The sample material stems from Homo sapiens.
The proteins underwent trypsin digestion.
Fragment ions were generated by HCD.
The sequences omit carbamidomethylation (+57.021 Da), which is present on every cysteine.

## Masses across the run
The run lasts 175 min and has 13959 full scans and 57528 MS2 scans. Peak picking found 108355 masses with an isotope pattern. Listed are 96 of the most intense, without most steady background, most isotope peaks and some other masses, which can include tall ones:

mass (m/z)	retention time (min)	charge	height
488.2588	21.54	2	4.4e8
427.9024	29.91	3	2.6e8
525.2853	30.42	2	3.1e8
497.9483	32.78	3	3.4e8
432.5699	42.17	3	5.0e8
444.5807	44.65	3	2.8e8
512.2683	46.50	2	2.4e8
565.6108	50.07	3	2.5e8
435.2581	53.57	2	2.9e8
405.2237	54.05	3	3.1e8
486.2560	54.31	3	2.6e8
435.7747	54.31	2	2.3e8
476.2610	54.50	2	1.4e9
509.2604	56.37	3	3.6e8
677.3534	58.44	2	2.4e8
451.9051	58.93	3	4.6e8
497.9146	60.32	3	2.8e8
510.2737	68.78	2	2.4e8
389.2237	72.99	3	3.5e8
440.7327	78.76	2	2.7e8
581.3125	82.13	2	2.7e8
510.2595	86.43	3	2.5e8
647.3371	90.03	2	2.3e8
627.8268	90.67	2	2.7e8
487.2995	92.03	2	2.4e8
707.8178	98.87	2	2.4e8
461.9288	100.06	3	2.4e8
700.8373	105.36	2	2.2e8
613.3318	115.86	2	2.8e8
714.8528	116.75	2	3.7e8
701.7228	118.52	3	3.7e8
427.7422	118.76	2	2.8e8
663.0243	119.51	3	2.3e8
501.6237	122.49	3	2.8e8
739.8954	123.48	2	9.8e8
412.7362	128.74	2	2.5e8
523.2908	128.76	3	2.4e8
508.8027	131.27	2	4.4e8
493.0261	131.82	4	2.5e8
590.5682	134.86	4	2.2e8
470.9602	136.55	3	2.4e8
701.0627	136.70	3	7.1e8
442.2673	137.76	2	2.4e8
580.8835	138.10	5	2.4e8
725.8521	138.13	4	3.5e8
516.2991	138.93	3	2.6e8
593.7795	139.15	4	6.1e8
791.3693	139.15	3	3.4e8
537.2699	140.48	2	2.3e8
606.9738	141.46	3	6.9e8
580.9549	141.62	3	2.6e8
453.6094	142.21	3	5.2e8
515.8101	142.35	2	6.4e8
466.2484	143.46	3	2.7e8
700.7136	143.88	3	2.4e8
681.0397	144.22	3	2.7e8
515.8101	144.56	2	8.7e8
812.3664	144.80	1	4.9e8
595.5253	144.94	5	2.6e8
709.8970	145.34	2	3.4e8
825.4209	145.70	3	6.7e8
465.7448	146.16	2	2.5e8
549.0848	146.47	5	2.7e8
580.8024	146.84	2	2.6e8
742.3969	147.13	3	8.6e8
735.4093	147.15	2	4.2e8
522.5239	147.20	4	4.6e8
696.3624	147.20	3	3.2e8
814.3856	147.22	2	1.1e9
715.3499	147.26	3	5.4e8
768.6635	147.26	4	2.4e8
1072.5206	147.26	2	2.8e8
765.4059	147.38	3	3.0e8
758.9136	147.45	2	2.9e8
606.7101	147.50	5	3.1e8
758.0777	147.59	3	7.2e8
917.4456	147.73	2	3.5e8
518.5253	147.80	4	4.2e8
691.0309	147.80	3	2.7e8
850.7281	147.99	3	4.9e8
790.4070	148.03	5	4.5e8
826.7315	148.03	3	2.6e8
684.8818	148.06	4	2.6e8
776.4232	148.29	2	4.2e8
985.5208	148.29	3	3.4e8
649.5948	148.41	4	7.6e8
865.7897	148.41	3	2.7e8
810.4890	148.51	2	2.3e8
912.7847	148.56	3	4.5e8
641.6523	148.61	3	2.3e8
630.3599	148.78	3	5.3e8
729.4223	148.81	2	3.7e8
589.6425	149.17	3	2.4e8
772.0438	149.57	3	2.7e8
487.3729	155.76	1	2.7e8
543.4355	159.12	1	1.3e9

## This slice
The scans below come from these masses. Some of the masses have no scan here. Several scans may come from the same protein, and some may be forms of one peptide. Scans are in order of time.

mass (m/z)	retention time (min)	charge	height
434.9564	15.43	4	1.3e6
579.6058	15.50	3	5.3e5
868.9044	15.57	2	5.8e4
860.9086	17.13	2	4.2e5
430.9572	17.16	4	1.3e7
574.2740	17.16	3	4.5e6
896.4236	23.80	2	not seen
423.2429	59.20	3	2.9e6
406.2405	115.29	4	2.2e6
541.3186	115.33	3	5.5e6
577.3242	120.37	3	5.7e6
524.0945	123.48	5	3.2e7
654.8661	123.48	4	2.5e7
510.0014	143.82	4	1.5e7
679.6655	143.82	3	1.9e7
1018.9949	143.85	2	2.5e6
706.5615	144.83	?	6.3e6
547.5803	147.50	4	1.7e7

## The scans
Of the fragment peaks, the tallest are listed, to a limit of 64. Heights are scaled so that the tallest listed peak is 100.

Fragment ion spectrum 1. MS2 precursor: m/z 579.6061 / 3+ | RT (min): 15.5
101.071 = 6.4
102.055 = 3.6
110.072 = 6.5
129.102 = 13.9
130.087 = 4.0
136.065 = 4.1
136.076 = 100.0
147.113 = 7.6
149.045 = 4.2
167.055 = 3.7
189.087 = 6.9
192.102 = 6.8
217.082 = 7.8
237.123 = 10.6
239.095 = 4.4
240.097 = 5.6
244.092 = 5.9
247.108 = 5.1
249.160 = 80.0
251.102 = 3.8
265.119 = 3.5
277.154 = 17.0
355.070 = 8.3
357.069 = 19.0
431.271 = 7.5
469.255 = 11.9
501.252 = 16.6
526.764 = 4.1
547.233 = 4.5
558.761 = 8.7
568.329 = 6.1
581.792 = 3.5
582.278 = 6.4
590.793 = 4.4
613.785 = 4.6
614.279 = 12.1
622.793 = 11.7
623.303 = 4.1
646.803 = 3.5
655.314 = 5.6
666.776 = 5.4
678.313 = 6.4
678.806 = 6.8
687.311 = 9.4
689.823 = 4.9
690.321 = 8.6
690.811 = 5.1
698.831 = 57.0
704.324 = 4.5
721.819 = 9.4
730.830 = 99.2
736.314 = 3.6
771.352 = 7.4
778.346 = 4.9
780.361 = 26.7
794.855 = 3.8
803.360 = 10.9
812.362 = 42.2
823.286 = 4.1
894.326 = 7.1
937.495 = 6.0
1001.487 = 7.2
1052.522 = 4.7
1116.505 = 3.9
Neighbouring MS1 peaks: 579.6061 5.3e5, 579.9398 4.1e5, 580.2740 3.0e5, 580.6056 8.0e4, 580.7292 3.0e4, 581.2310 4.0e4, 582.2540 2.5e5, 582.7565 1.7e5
Call: IYSEQDTGQM(+15.99)HRQK (confident)
Source protein: Pyruvate carboxylase, mitochondrial (PC, P11498)
Interpreted peaks: 101.071 imm. Q | 102.055 imm. E | 110.072 imm. H | 129.102 y1-H2O | 130.087 y1-NH3 | 136.076 imm. Y | 147.113 y1 | 189.087 int. SE-CO | 217.082 int. SE | 244.092 int. QD | 249.160 a2 | 251.102 int. YS | 277.154 b2 | 431.271 y3 | 501.252 y8²⁺ | 526.764 y9-CH4SO²⁺ | 558.761 y9²⁺ | 568.329 y4 | 590.793 y10-CH4SO²⁺ | 613.785 y10-H2O²⁺ | 614.279 y10-NH3²⁺ | 622.793 y10²⁺ | 655.314 y11-CH4SO²⁺ | 678.313 y11-H2O²⁺ | 678.806 y11-NH3²⁺ | 687.311 y11²⁺ | 698.831 y12-CH4SO²⁺ | 721.819 y12-H2O²⁺ | 730.830 y12²⁺ | 736.314 b6 | 780.361 y13-CH4SO²⁺ | 803.360 y13-H2O²⁺ | 812.362 y13²⁺ | 937.495 y8-CH4SO | 1001.487 y8 | 1052.522 y9-CH4SO | 1116.505 y9

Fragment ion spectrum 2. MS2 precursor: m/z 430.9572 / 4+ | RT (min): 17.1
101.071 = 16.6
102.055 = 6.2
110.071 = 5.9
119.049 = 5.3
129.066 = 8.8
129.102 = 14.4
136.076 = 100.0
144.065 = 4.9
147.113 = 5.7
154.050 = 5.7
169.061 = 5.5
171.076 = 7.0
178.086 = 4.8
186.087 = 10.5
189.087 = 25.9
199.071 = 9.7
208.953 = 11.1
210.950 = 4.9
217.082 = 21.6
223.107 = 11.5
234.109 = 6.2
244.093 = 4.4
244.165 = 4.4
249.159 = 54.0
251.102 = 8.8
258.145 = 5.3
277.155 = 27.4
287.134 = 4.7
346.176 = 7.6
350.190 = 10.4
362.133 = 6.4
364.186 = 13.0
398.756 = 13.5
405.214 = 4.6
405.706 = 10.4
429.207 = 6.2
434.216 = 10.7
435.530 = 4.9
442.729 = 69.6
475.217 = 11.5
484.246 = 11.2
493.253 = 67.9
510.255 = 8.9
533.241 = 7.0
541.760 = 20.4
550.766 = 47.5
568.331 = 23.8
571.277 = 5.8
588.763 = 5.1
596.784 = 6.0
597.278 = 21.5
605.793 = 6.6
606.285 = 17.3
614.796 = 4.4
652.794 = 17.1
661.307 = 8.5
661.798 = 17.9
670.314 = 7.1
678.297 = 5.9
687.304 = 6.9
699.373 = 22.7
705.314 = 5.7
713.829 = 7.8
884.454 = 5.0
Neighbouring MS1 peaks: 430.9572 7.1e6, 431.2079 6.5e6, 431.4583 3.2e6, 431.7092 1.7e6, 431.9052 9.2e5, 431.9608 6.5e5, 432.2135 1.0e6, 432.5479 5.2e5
Against scan 1, the neutral mass is about 16.00 Da lighter. Recurring here: scan 1's b2, y1 and y4. Shifted by that mass, divided by the ion's charge: scan 1's y8²⁺ to 493.253, y9²⁺ to 550.766, y10²⁺ to 614.796.
Call: IYSEQDTGQMHRQK (confident)
Source protein: Pyruvate carboxylase, mitochondrial (PC, P11498)
Interpreted peaks: 101.071 imm. Q | 102.055 imm. E | 110.071 imm. H | 129.102 y1-H2O | 136.076 imm. Y | 147.113 y1 | 186.087 int. GQ | 189.087 int. SE-CO | 199.071 int. SE-H2O | 217.082 int. SE | 223.107 int. YS-CO | 244.093 int. QD | 249.159 a2 | 251.102 int. YS | 258.145 y2-NH3 | 277.155 b2 | 287.134 int. TGQ | 346.176 b3-H2O | 350.190 y5²⁺ | 364.186 b3 | 405.706 y6-NH3²⁺ | 434.216 y7-NH3²⁺ | 442.729 y7²⁺ | 475.217 b4-H2O | 484.246 y8-H2O²⁺ | 493.253 y8²⁺ | 541.760 y9-H2O²⁺ | 550.766 y9²⁺ | 568.331 y4 | 605.793 y10-H2O²⁺ | 606.285 y10-NH3²⁺ | 614.796 y10²⁺ | 670.314 y11-H2O²⁺ | 699.373 y5 | 713.829 y12-H2O²⁺ | 884.454 y7

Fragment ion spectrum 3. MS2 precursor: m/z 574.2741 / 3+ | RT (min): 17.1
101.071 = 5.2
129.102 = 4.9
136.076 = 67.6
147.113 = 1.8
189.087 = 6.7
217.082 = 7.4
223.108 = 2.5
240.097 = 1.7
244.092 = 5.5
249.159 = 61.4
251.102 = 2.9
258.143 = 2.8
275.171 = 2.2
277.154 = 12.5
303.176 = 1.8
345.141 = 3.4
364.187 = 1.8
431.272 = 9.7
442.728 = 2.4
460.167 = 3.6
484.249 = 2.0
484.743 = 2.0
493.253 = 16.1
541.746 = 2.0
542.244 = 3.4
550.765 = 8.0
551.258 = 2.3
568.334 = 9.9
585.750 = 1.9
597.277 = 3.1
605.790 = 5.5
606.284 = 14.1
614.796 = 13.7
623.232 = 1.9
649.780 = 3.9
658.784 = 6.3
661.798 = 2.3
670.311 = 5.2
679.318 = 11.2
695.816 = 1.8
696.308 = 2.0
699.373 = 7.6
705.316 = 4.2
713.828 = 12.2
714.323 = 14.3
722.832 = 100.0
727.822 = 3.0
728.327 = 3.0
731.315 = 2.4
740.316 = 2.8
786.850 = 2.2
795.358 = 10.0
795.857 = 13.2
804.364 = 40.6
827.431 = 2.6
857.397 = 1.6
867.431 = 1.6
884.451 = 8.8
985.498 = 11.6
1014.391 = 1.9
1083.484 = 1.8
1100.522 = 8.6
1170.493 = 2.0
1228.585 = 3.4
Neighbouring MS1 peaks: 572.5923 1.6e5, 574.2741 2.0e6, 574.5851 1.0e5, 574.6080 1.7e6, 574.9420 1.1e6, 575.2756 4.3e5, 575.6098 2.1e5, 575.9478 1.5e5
Same neutral mass as scan 2, in a different charge state and at about the same time. The peaks in common include scan 2's y1, y4, y5, y7, y7²⁺, y8²⁺, y9²⁺ and y10²⁺.
Call: IYSEQDTGQMHRQK (confident)
Source protein: Pyruvate carboxylase, mitochondrial (PC, P11498)
Interpreted peaks: 101.071 imm. Q | 129.102 y1-H2O | 136.076 imm. Y | 147.113 y1 | 189.087 int. SE-CO | 217.082 int. SE | 223.108 int. YS-CO | 244.092 int. QD | 249.159 a2 | 251.102 int. YS | 258.143 y2-NH3 | 275.171 y2 | 277.154 b2 | 345.141 int. SEQ | 364.187 b3 | 431.272 y3 | 442.728 y7²⁺ | 460.167 int. SEQD | 484.249 y8-H2O²⁺ | 484.743 y8-NH3²⁺ | 493.253 y8²⁺ | 550.765 y9²⁺ | 568.334 y4 | 605.790 y10-H2O²⁺ | 606.284 y10-NH3²⁺ | 614.796 y10²⁺ | 670.311 y11-H2O²⁺ | 679.318 y11²⁺ | 699.373 y5 | 713.828 y12-H2O²⁺ | 714.323 y12-NH3²⁺ | 722.832 y12²⁺ | 795.358 y13-H2O²⁺ | 795.857 y13-NH3²⁺ | 804.364 y13²⁺ | 827.431 y6 | 867.431 y7-NH3 | 884.451 y7 | 985.498 y8 | 1100.522 y9 | 1228.585 y10

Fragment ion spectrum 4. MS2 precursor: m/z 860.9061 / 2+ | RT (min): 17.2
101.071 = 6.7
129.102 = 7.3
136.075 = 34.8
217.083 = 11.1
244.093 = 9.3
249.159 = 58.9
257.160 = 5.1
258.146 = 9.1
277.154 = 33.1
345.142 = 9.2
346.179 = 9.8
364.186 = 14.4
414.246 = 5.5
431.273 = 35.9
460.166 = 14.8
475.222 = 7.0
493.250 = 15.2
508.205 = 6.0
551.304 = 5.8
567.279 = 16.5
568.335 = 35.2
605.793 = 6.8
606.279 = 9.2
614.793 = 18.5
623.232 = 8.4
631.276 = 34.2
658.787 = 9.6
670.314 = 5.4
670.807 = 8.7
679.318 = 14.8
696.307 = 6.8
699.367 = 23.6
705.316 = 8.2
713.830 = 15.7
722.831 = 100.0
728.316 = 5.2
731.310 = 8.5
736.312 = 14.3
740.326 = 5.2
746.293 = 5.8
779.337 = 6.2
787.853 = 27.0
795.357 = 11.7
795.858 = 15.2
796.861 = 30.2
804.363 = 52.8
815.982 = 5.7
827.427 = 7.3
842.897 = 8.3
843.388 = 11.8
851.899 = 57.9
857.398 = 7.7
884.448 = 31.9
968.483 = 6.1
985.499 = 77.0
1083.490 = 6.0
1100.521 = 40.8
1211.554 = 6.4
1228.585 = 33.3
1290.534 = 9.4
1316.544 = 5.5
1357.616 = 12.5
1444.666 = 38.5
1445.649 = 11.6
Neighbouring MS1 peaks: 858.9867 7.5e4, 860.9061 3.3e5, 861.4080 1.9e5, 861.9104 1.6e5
The same neutral mass as scan 2, in a different charge state and at about the same time. The peaks in common include that scan's b2, b3, y4, y5, y7, y8²⁺ and y10²⁺.
Call: IYSEQDTGQMHRQK (confident)
Source protein: Pyruvate carboxylase, mitochondrial (PC, P11498)
Interpreted peaks: 101.071 imm. Q | 129.102 y1-H2O | 136.075 imm. Y | 217.083 int. SE | 244.093 int. QD | 249.159 a2 | 257.160 y2-H2O | 258.146 y2-NH3 | 277.154 b2 | 345.142 int. SEQ | 346.179 b3-H2O | 364.186 b3 | 414.246 y3-NH3 | 431.273 y3 | 460.166 int. SEQD | 475.222 b4-H2O | 493.250 y8²⁺ | 508.205 int. YSEQ | 551.304 y4-NH3 | 568.335 y4 | 605.793 y10-H2O²⁺ | 606.279 y10-NH3²⁺ | 614.793 y10²⁺ | 670.314 y11-H2O²⁺ | 670.807 y11-NH3²⁺ | 679.318 y11²⁺ | 699.367 y5 | 713.830 y12-H2O²⁺ | 722.831 y12²⁺ | 736.312 b6 | 779.337 b13-NH3²⁺ | 787.853 b13²⁺ | 795.357 y13-H2O²⁺ | 795.858 y13-NH3²⁺ | 804.363 y13²⁺ | 827.427 y6 | 851.899 p-H2O²⁺ | 884.448 y7 | 968.483 y8-NH3 | 985.499 y8 | 1083.490 y9-NH3 | 1100.521 y9 | 1211.554 y10-NH3 | 1228.585 y10 | 1290.534 b11 | 1357.616 y11 | 1444.666 y12

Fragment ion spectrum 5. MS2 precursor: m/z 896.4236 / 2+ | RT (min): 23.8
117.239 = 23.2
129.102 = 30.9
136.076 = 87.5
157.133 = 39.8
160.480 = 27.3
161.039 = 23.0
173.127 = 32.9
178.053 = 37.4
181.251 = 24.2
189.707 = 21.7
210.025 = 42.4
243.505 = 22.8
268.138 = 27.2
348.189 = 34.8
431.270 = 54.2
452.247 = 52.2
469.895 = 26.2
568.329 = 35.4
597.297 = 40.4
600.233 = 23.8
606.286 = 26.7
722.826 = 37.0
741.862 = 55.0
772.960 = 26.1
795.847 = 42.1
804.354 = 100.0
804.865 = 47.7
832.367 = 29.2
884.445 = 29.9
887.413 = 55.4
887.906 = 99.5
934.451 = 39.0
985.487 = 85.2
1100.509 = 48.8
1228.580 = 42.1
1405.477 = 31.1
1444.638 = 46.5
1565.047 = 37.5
Compared with scan 3, the neutral mass is about 71.03 Da heavier. The peaks in common include scan 3's y3, y4, y7, y8, y9, y10, y12²⁺ and y13²⁺. Shifted by that mass: scan 3's b2 to 348.189 (b3 here).
Call: AIYSEQDTGQMHRQK (confident)
Source protein: Pyruvate carboxylase, mitochondrial (PC, P11498)
Interpreted peaks: 129.102 y1-H2O | 136.076 imm. Y | 157.133 a2 | 348.189 b3 | 431.270 y3 | 568.329 y4 | 606.286 y10-NH3²⁺ | 722.826 y12²⁺ | 795.847 y13-NH3²⁺ | 804.354 y13²⁺ | 884.445 y7 | 887.413 p-H2O²⁺ | 887.906 p-NH3²⁺ | 985.487 y8 | 1100.509 y9 | 1228.580 y10 | 1444.638 y12

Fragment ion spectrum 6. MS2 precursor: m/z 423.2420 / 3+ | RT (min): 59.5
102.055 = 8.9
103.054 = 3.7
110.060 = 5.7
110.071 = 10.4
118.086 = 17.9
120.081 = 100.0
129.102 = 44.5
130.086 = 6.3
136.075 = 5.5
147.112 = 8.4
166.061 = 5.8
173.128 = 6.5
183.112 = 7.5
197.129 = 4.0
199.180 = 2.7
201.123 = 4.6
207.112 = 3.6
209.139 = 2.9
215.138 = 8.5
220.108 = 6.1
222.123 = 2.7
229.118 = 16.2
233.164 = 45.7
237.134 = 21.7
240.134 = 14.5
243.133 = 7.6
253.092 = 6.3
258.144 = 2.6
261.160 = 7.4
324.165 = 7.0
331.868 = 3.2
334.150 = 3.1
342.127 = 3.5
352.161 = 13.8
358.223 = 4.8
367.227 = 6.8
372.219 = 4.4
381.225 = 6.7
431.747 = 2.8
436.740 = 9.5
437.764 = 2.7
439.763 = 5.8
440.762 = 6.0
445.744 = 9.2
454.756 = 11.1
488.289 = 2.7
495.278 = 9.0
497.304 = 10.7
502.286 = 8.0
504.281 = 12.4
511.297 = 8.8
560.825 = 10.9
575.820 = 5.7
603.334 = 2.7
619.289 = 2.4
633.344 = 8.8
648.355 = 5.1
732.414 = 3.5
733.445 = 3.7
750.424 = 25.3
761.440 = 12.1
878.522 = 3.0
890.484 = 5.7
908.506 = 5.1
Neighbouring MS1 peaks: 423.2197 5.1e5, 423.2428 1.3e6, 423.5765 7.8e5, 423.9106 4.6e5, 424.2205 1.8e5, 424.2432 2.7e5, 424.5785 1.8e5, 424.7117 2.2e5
Call: FIEKPRHIEV (confident)
Source protein: Pyruvate carboxylase, mitochondrial (PC, P11498)
Interpreted peaks: 102.055 imm. E | 110.071 imm. H | 118.086 y1 | 120.081 imm. F | 215.138 int. IE-CO | 229.118 y2-H2O | 233.164 a2 | 240.134 y4-H2O²⁺ | 243.133 int. IE | 258.144 int. EK | 261.160 b2 | 439.763 y7²⁺ | 454.756 b7²⁺ | 495.278 y8-H2O²⁺ | 504.281 y8²⁺ | 511.297 b8²⁺ | 560.825 y9²⁺ | 575.820 b9²⁺ | 633.344 int. PRHIE | 732.414 y6-H2O | 750.424 y6 | 878.522 y7 | 908.506 b7

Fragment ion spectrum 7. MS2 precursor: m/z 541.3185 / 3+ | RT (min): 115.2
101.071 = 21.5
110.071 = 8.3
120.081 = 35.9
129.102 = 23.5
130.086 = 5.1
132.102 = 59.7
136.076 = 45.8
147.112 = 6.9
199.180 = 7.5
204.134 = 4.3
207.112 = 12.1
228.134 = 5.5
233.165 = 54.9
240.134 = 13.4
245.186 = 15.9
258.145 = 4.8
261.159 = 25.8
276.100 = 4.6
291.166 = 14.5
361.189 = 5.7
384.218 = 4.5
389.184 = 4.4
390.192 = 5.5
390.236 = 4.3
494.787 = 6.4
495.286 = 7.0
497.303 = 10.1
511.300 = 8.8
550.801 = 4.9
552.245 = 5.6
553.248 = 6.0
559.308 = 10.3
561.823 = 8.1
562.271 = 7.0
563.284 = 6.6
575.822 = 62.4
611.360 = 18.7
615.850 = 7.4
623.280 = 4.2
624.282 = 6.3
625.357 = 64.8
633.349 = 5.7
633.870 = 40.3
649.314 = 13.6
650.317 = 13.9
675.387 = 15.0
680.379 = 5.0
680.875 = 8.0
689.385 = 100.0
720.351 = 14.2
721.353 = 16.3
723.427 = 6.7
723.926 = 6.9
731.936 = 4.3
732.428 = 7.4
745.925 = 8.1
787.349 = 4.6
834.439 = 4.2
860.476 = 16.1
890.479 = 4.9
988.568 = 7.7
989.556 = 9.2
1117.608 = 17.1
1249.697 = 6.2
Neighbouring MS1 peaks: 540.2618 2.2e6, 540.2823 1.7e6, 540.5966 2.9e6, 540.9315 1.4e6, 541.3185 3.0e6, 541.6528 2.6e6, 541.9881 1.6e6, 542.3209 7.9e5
Compared with scan 6, the neutral mass is about 354.23 Da heavier. The peaks in common include that scan's b2, b8²⁺ and b9²⁺.
Call: FIEKPRHIEVQIL (confident)
Source protein: Pyruvate carboxylase, mitochondrial (PC, P11498)
Interpreted peaks: 101.071 imm. Q | 110.071 imm. H | 120.081 imm. F | 132.102 y1 | 228.134 int. VQ | 233.165 a2 | 240.134 int. EK-H2O | 245.186 y2 | 258.145 int. EK | 261.159 b2 | 511.300 b8²⁺ | 575.822 b9²⁺ | 625.357 b10²⁺ | 633.349 int. PRHIE | 680.379 b11-H2O²⁺ | 680.875 b11-NH3²⁺ | 689.385 b11²⁺ | 745.925 b12²⁺ | 1249.697 b10

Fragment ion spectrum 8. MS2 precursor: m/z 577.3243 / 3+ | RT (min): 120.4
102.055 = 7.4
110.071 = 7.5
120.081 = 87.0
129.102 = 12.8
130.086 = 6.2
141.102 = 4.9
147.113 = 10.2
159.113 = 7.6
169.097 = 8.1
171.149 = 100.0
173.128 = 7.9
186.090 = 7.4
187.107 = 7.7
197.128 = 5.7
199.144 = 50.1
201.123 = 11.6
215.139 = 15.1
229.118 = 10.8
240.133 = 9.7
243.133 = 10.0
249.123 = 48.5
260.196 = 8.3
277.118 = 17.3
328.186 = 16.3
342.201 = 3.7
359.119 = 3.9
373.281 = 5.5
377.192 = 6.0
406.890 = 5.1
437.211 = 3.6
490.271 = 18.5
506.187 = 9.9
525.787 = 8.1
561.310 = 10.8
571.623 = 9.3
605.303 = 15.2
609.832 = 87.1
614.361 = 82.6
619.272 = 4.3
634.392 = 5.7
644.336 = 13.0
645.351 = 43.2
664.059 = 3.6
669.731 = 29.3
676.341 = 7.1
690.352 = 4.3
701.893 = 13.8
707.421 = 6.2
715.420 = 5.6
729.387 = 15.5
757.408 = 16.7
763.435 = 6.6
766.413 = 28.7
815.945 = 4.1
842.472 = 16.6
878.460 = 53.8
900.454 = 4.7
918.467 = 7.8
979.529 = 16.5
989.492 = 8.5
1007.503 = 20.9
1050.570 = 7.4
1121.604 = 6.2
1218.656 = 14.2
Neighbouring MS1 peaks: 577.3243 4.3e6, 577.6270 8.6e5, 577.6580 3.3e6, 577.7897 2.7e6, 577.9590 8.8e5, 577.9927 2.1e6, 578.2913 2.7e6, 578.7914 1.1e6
Call: VVEIAPAAHLDPQLRT (confident)
Source protein: Pyruvate carboxylase, mitochondrial (PC, P11498)
Interpreted peaks: 102.055 y1-H2O | 110.071 imm. H | 141.102 int. AP-CO | 169.097 int. AP | 171.149 a2 | 199.144 b2 | 201.123 int. VE-CO | 215.139 int. EI-CO | 229.118 int. VE | 240.133 int. APA | 243.133 int. EI | 328.186 b3 | 342.201 int. VEI | 377.192 int. PAAH | 437.211 int. AHLD | 490.271 y8²⁺ | 525.787 y9²⁺ | 561.310 y10²⁺ | 605.303 int. PAAHLD | 609.832 y11²⁺ | 614.361 y5 | 645.351 y12²⁺ | 701.893 y13²⁺ | 729.387 y6 | 757.408 y14-H2O²⁺ | 766.413 y14²⁺ | 815.945 y15²⁺ | 842.472 y7 | 979.529 y8 | 1050.570 y9 | 1121.604 y10 | 1218.656 y11

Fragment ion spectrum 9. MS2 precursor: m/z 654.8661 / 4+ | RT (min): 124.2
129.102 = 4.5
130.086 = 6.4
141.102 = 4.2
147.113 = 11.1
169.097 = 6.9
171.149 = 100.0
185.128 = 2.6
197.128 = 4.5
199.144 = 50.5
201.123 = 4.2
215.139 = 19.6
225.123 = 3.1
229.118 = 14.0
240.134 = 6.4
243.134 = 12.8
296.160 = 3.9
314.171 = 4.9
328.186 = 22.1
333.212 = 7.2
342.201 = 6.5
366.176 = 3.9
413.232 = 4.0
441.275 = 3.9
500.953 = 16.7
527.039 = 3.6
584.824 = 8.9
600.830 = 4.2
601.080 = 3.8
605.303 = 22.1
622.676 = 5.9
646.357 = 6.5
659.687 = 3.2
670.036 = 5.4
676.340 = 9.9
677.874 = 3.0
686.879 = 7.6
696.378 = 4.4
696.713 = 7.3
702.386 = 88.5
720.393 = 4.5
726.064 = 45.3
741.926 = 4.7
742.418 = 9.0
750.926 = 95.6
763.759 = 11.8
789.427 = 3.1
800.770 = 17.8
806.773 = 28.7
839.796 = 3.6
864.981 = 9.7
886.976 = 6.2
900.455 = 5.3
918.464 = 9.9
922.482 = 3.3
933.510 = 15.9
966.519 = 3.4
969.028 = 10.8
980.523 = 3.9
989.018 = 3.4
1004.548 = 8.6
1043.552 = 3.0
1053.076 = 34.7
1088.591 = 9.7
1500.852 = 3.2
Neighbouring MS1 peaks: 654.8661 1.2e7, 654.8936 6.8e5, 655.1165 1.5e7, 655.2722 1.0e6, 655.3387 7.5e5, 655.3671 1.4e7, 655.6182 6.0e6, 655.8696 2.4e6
Compared with scan 8, this peptide measures about 886.48 Da heavier. Recurring here: scan 8's b2 and b3. Moved by the same mass, divided by the ion's charge: scan 8's y5 to 1500.852 (y13 here), y8²⁺ to 933.510 (y16²⁺ here), y9²⁺ to 969.028 (y17²⁺ here), y10²⁺ to 1004.548 (y18²⁺ here), y11²⁺ to 1053.076 (y19²⁺ here).
Call: VVEIAPAAHLDPQLRTRLTSDSVK (confident)
Source protein: Pyruvate carboxylase, mitochondrial (PC, P11498)
Interpreted peaks: 129.102 y1-H2O | 130.086 y1-NH3 | 141.102 int. AP-CO | 147.113 y1 | 169.097 int. AP | 171.149 a2 | 185.128 int. IA | 197.128 int. LT-H2O | 199.144 b2 | 201.123 int. VE-CO | 215.139 int. LT | 225.123 int. EI-H2O | 229.118 int. VE | 240.134 int. APA | 243.134 int. EI | 296.160 int. EIA-H2O | 314.171 int. EIA | 328.186 b3 | 333.212 y3 | 342.201 int. VEI | 366.176 int. HLD | 441.275 b4 | 500.953 y13³⁺ | 605.303 int. PAAHLD | 622.676 y16³⁺ | 646.357 y17³⁺ | 670.036 y18³⁺ | 702.386 y19³⁺ | 726.064 y20³⁺ | 741.926 y13-H2O²⁺ | 742.418 y13-NH3²⁺ | 750.926 y13²⁺ | 763.759 y21³⁺ | 806.773 y22³⁺ | 839.796 y23³⁺ | 864.981 y15²⁺ | 933.510 y16²⁺ | 969.028 y17²⁺ | 1004.548 y18²⁺ | 1053.076 y19²⁺ | 1088.591 y20²⁺ | 1500.852 y13

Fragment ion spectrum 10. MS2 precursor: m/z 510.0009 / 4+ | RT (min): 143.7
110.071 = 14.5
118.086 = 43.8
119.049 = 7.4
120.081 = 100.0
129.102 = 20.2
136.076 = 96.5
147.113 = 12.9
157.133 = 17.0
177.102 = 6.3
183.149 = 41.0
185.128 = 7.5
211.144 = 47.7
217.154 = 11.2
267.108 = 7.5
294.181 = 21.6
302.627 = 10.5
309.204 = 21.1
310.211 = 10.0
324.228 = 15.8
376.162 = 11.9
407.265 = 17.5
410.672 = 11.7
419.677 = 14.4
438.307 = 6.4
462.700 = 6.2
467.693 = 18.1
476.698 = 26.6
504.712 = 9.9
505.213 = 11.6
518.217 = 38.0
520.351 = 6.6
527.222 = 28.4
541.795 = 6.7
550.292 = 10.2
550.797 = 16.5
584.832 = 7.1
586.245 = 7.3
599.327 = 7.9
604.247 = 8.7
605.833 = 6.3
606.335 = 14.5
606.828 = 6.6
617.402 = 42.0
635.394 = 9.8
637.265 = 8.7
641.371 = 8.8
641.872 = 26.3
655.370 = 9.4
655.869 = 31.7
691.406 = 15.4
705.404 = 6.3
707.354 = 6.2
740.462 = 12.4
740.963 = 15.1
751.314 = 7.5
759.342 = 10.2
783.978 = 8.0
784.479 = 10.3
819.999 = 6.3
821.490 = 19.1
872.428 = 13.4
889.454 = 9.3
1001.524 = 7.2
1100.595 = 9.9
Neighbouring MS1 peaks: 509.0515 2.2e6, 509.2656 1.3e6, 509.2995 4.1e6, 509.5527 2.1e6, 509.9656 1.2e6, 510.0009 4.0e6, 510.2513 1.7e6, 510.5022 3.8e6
Call: HEAHEFSNTYGFPIIFK (confident)
Source protein: Pyruvate carboxylase, mitochondrial (PC, P11498)
Interpreted peaks: 110.071 imm. H | 120.081 imm. F | 129.102 y1-H2O | 136.076 imm. Y | 147.113 y1 | 183.149 int. PI-CO | 211.144 int. PI | 267.108 b2 | 294.181 y2 | 302.627 b5²⁺ | 309.204 y5²⁺ | 324.228 int. PII | 376.162 b6²⁺ | 407.265 y3 | 410.672 b7-H2O²⁺ | 419.677 b7²⁺ | 467.693 b8-H2O²⁺ | 476.698 b8²⁺ | 518.217 b9-H2O²⁺ | 520.351 y4 | 527.222 b9²⁺ | 604.247 b5 | 617.402 y5 | 637.265 b11²⁺ | 751.314 b6 | 821.490 y7

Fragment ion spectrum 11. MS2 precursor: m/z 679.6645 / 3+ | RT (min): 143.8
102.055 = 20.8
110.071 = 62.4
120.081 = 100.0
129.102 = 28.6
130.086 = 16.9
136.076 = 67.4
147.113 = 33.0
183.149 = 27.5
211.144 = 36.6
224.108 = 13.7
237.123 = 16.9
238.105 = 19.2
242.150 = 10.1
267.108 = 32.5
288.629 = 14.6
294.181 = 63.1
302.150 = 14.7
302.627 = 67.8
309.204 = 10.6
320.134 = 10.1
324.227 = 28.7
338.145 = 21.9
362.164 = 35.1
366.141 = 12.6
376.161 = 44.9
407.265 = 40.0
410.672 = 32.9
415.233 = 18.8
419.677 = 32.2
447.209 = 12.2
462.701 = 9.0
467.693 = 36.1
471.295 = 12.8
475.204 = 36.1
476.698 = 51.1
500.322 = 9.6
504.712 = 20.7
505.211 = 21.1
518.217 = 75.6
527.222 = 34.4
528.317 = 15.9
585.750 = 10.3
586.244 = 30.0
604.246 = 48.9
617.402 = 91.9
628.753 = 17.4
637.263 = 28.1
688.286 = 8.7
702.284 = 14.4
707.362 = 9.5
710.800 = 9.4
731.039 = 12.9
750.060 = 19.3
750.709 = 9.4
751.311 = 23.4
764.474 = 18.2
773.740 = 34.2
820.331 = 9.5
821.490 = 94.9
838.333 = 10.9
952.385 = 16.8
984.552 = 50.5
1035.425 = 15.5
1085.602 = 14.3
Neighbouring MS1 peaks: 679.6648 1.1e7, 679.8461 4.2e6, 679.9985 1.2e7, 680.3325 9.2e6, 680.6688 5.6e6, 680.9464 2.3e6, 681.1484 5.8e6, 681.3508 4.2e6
The same neutral mass as scan 10, at another charge and at about the same time. The peaks in common include that scan's b9²⁺, b11²⁺, y1, y2, y3, y5, y5²⁺ and y7.
Call: HEAHEFSNTYGFPIIFK (confident)
Source protein: Pyruvate carboxylase, mitochondrial (PC, P11498)
Interpreted peaks: 102.055 imm. E | 110.071 imm. H | 120.081 imm. F | 129.102 y1-H2O | 130.086 y1-NH3 | 136.076 imm. Y | 147.113 y1 | 183.149 int. PI-CO | 211.144 int. PI | 238.105 b4²⁺ | 267.108 b2 | 294.181 y2 | 302.150 int. GFP | 302.627 b5²⁺ | 309.204 y5²⁺ | 320.134 b3-H2O | 324.227 int. PII | 338.145 b3 | 376.161 b6²⁺ | 407.265 y3 | 410.672 b7-H2O²⁺ | 415.233 int. GFPI | 419.677 b7²⁺ | 447.209 a4 | 467.693 b8-H2O²⁺ | 471.295 int. FPII | 475.204 b4 | 476.698 b8²⁺ | 518.217 b9-H2O²⁺ | 527.222 b9²⁺ | 604.246 b5 | 617.402 y5 | 628.753 b11-NH3²⁺ | 637.263 b11²⁺ | 702.284 b12-NH3²⁺ | 710.800 b12²⁺ | 751.311 b6 | 764.474 y6 | 820.331 b7-H2O | 821.490 y7 | 952.385 b8 | 984.552 y8 | 1035.425 b9-H2O | 1085.602 y9

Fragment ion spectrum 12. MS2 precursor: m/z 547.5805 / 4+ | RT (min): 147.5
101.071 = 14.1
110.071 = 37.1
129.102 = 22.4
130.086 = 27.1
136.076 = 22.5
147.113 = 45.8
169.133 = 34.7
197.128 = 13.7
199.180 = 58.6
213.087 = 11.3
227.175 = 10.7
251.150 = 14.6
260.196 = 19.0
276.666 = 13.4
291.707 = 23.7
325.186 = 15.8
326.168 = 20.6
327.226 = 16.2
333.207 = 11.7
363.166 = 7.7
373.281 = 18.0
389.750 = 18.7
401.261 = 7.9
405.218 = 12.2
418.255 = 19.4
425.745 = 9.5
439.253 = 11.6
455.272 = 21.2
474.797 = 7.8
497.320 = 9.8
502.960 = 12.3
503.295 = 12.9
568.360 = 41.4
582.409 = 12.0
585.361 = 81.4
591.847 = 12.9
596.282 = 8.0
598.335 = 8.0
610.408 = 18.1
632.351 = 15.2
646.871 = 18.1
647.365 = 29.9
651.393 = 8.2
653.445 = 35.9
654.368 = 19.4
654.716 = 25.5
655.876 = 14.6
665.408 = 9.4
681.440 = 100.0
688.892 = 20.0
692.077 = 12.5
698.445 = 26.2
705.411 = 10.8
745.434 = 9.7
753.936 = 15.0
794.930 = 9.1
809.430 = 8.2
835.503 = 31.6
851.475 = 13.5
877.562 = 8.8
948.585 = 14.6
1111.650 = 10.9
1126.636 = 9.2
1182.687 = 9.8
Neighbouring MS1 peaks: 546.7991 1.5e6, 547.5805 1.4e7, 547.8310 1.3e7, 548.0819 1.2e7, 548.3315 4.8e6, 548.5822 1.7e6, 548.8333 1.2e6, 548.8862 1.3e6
Call: LIGRGLAPVQAYLHIPDIIK (confident)
Source protein: Pyruvate carboxylase, mitochondrial (PC, P11498)
Interpreted peaks: 101.071 imm. Q | 110.071 imm. H | 129.102 y1-H2O | 130.086 y1-NH3 | 136.076 imm. Y | 147.113 y1 | 169.133 int. PV-CO | 197.128 int. PV | 199.180 a2 | 213.087 int. PD | 227.175 b2 | 251.150 int. LH | 260.196 y2 | 325.186 int. PVQ | 326.168 int. IPD | 363.166 int. QAY | 373.281 y3 | 389.750 b8²⁺ | 418.255 y7²⁺ | 439.253 int. IPDI | 474.797 y8²⁺ | 497.320 b5 | 502.960 y13³⁺ | 503.295 y13³⁺ isotope | 582.409 a6 | 585.361 y5 | 591.847 y10²⁺ | 610.408 b6 | 646.871 y11-H2O²⁺ | 647.365 y11-NH3²⁺ | 653.445 a7 | 655.876 y11²⁺ | 681.440 b7 | 692.077 y19³⁺ | 698.445 y6 | 705.411 y12²⁺ | 745.434 b14²⁺ | 753.936 y13²⁺ | 835.503 y7 | 877.562 b9 | 948.585 y8 | 1111.650 y9 | 1182.687 y10

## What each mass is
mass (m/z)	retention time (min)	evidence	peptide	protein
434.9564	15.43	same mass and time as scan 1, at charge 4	IYSEQDTGQM(+15.99)HRQK	PC
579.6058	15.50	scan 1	IYSEQDTGQM(+15.99)HRQK	PC
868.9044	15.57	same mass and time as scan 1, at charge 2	IYSEQDTGQM(+15.99)HRQK	PC
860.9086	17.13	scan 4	IYSEQDTGQMHRQK	PC
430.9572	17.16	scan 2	IYSEQDTGQMHRQK	PC
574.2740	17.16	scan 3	IYSEQDTGQMHRQK	PC
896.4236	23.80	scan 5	AIYSEQDTGQMHRQK	PC
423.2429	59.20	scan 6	FIEKPRHIEV	PC
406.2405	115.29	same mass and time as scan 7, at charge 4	FIEKPRHIEVQIL	PC
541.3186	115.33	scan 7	FIEKPRHIEVQIL	PC
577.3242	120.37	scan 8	VVEIAPAAHLDPQLRT	PC
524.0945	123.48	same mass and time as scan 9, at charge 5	VVEIAPAAHLDPQLRTRLTSDSVK	PC
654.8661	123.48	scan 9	VVEIAPAAHLDPQLRTRLTSDSVK	PC
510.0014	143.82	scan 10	HEAHEFSNTYGFPIIFK	PC
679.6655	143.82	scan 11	HEAHEFSNTYGFPIIFK	PC
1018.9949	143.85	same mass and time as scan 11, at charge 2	HEAHEFSNTYGFPIIFK	PC
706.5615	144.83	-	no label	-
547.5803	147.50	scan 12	LIGRGLAPVQAYLHIPDIIK	PC

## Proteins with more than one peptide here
- Scans 1, 2, 3, 4, 5, 6, 7, 8, 9, 10, 11 and 12: 8 peptides of Pyruvate carboxylase, mitochondrial (PC, P11498). These scans cover residues 65-79, 85-104, 178-194, 238-250 and 274-297 of its 1178 residues.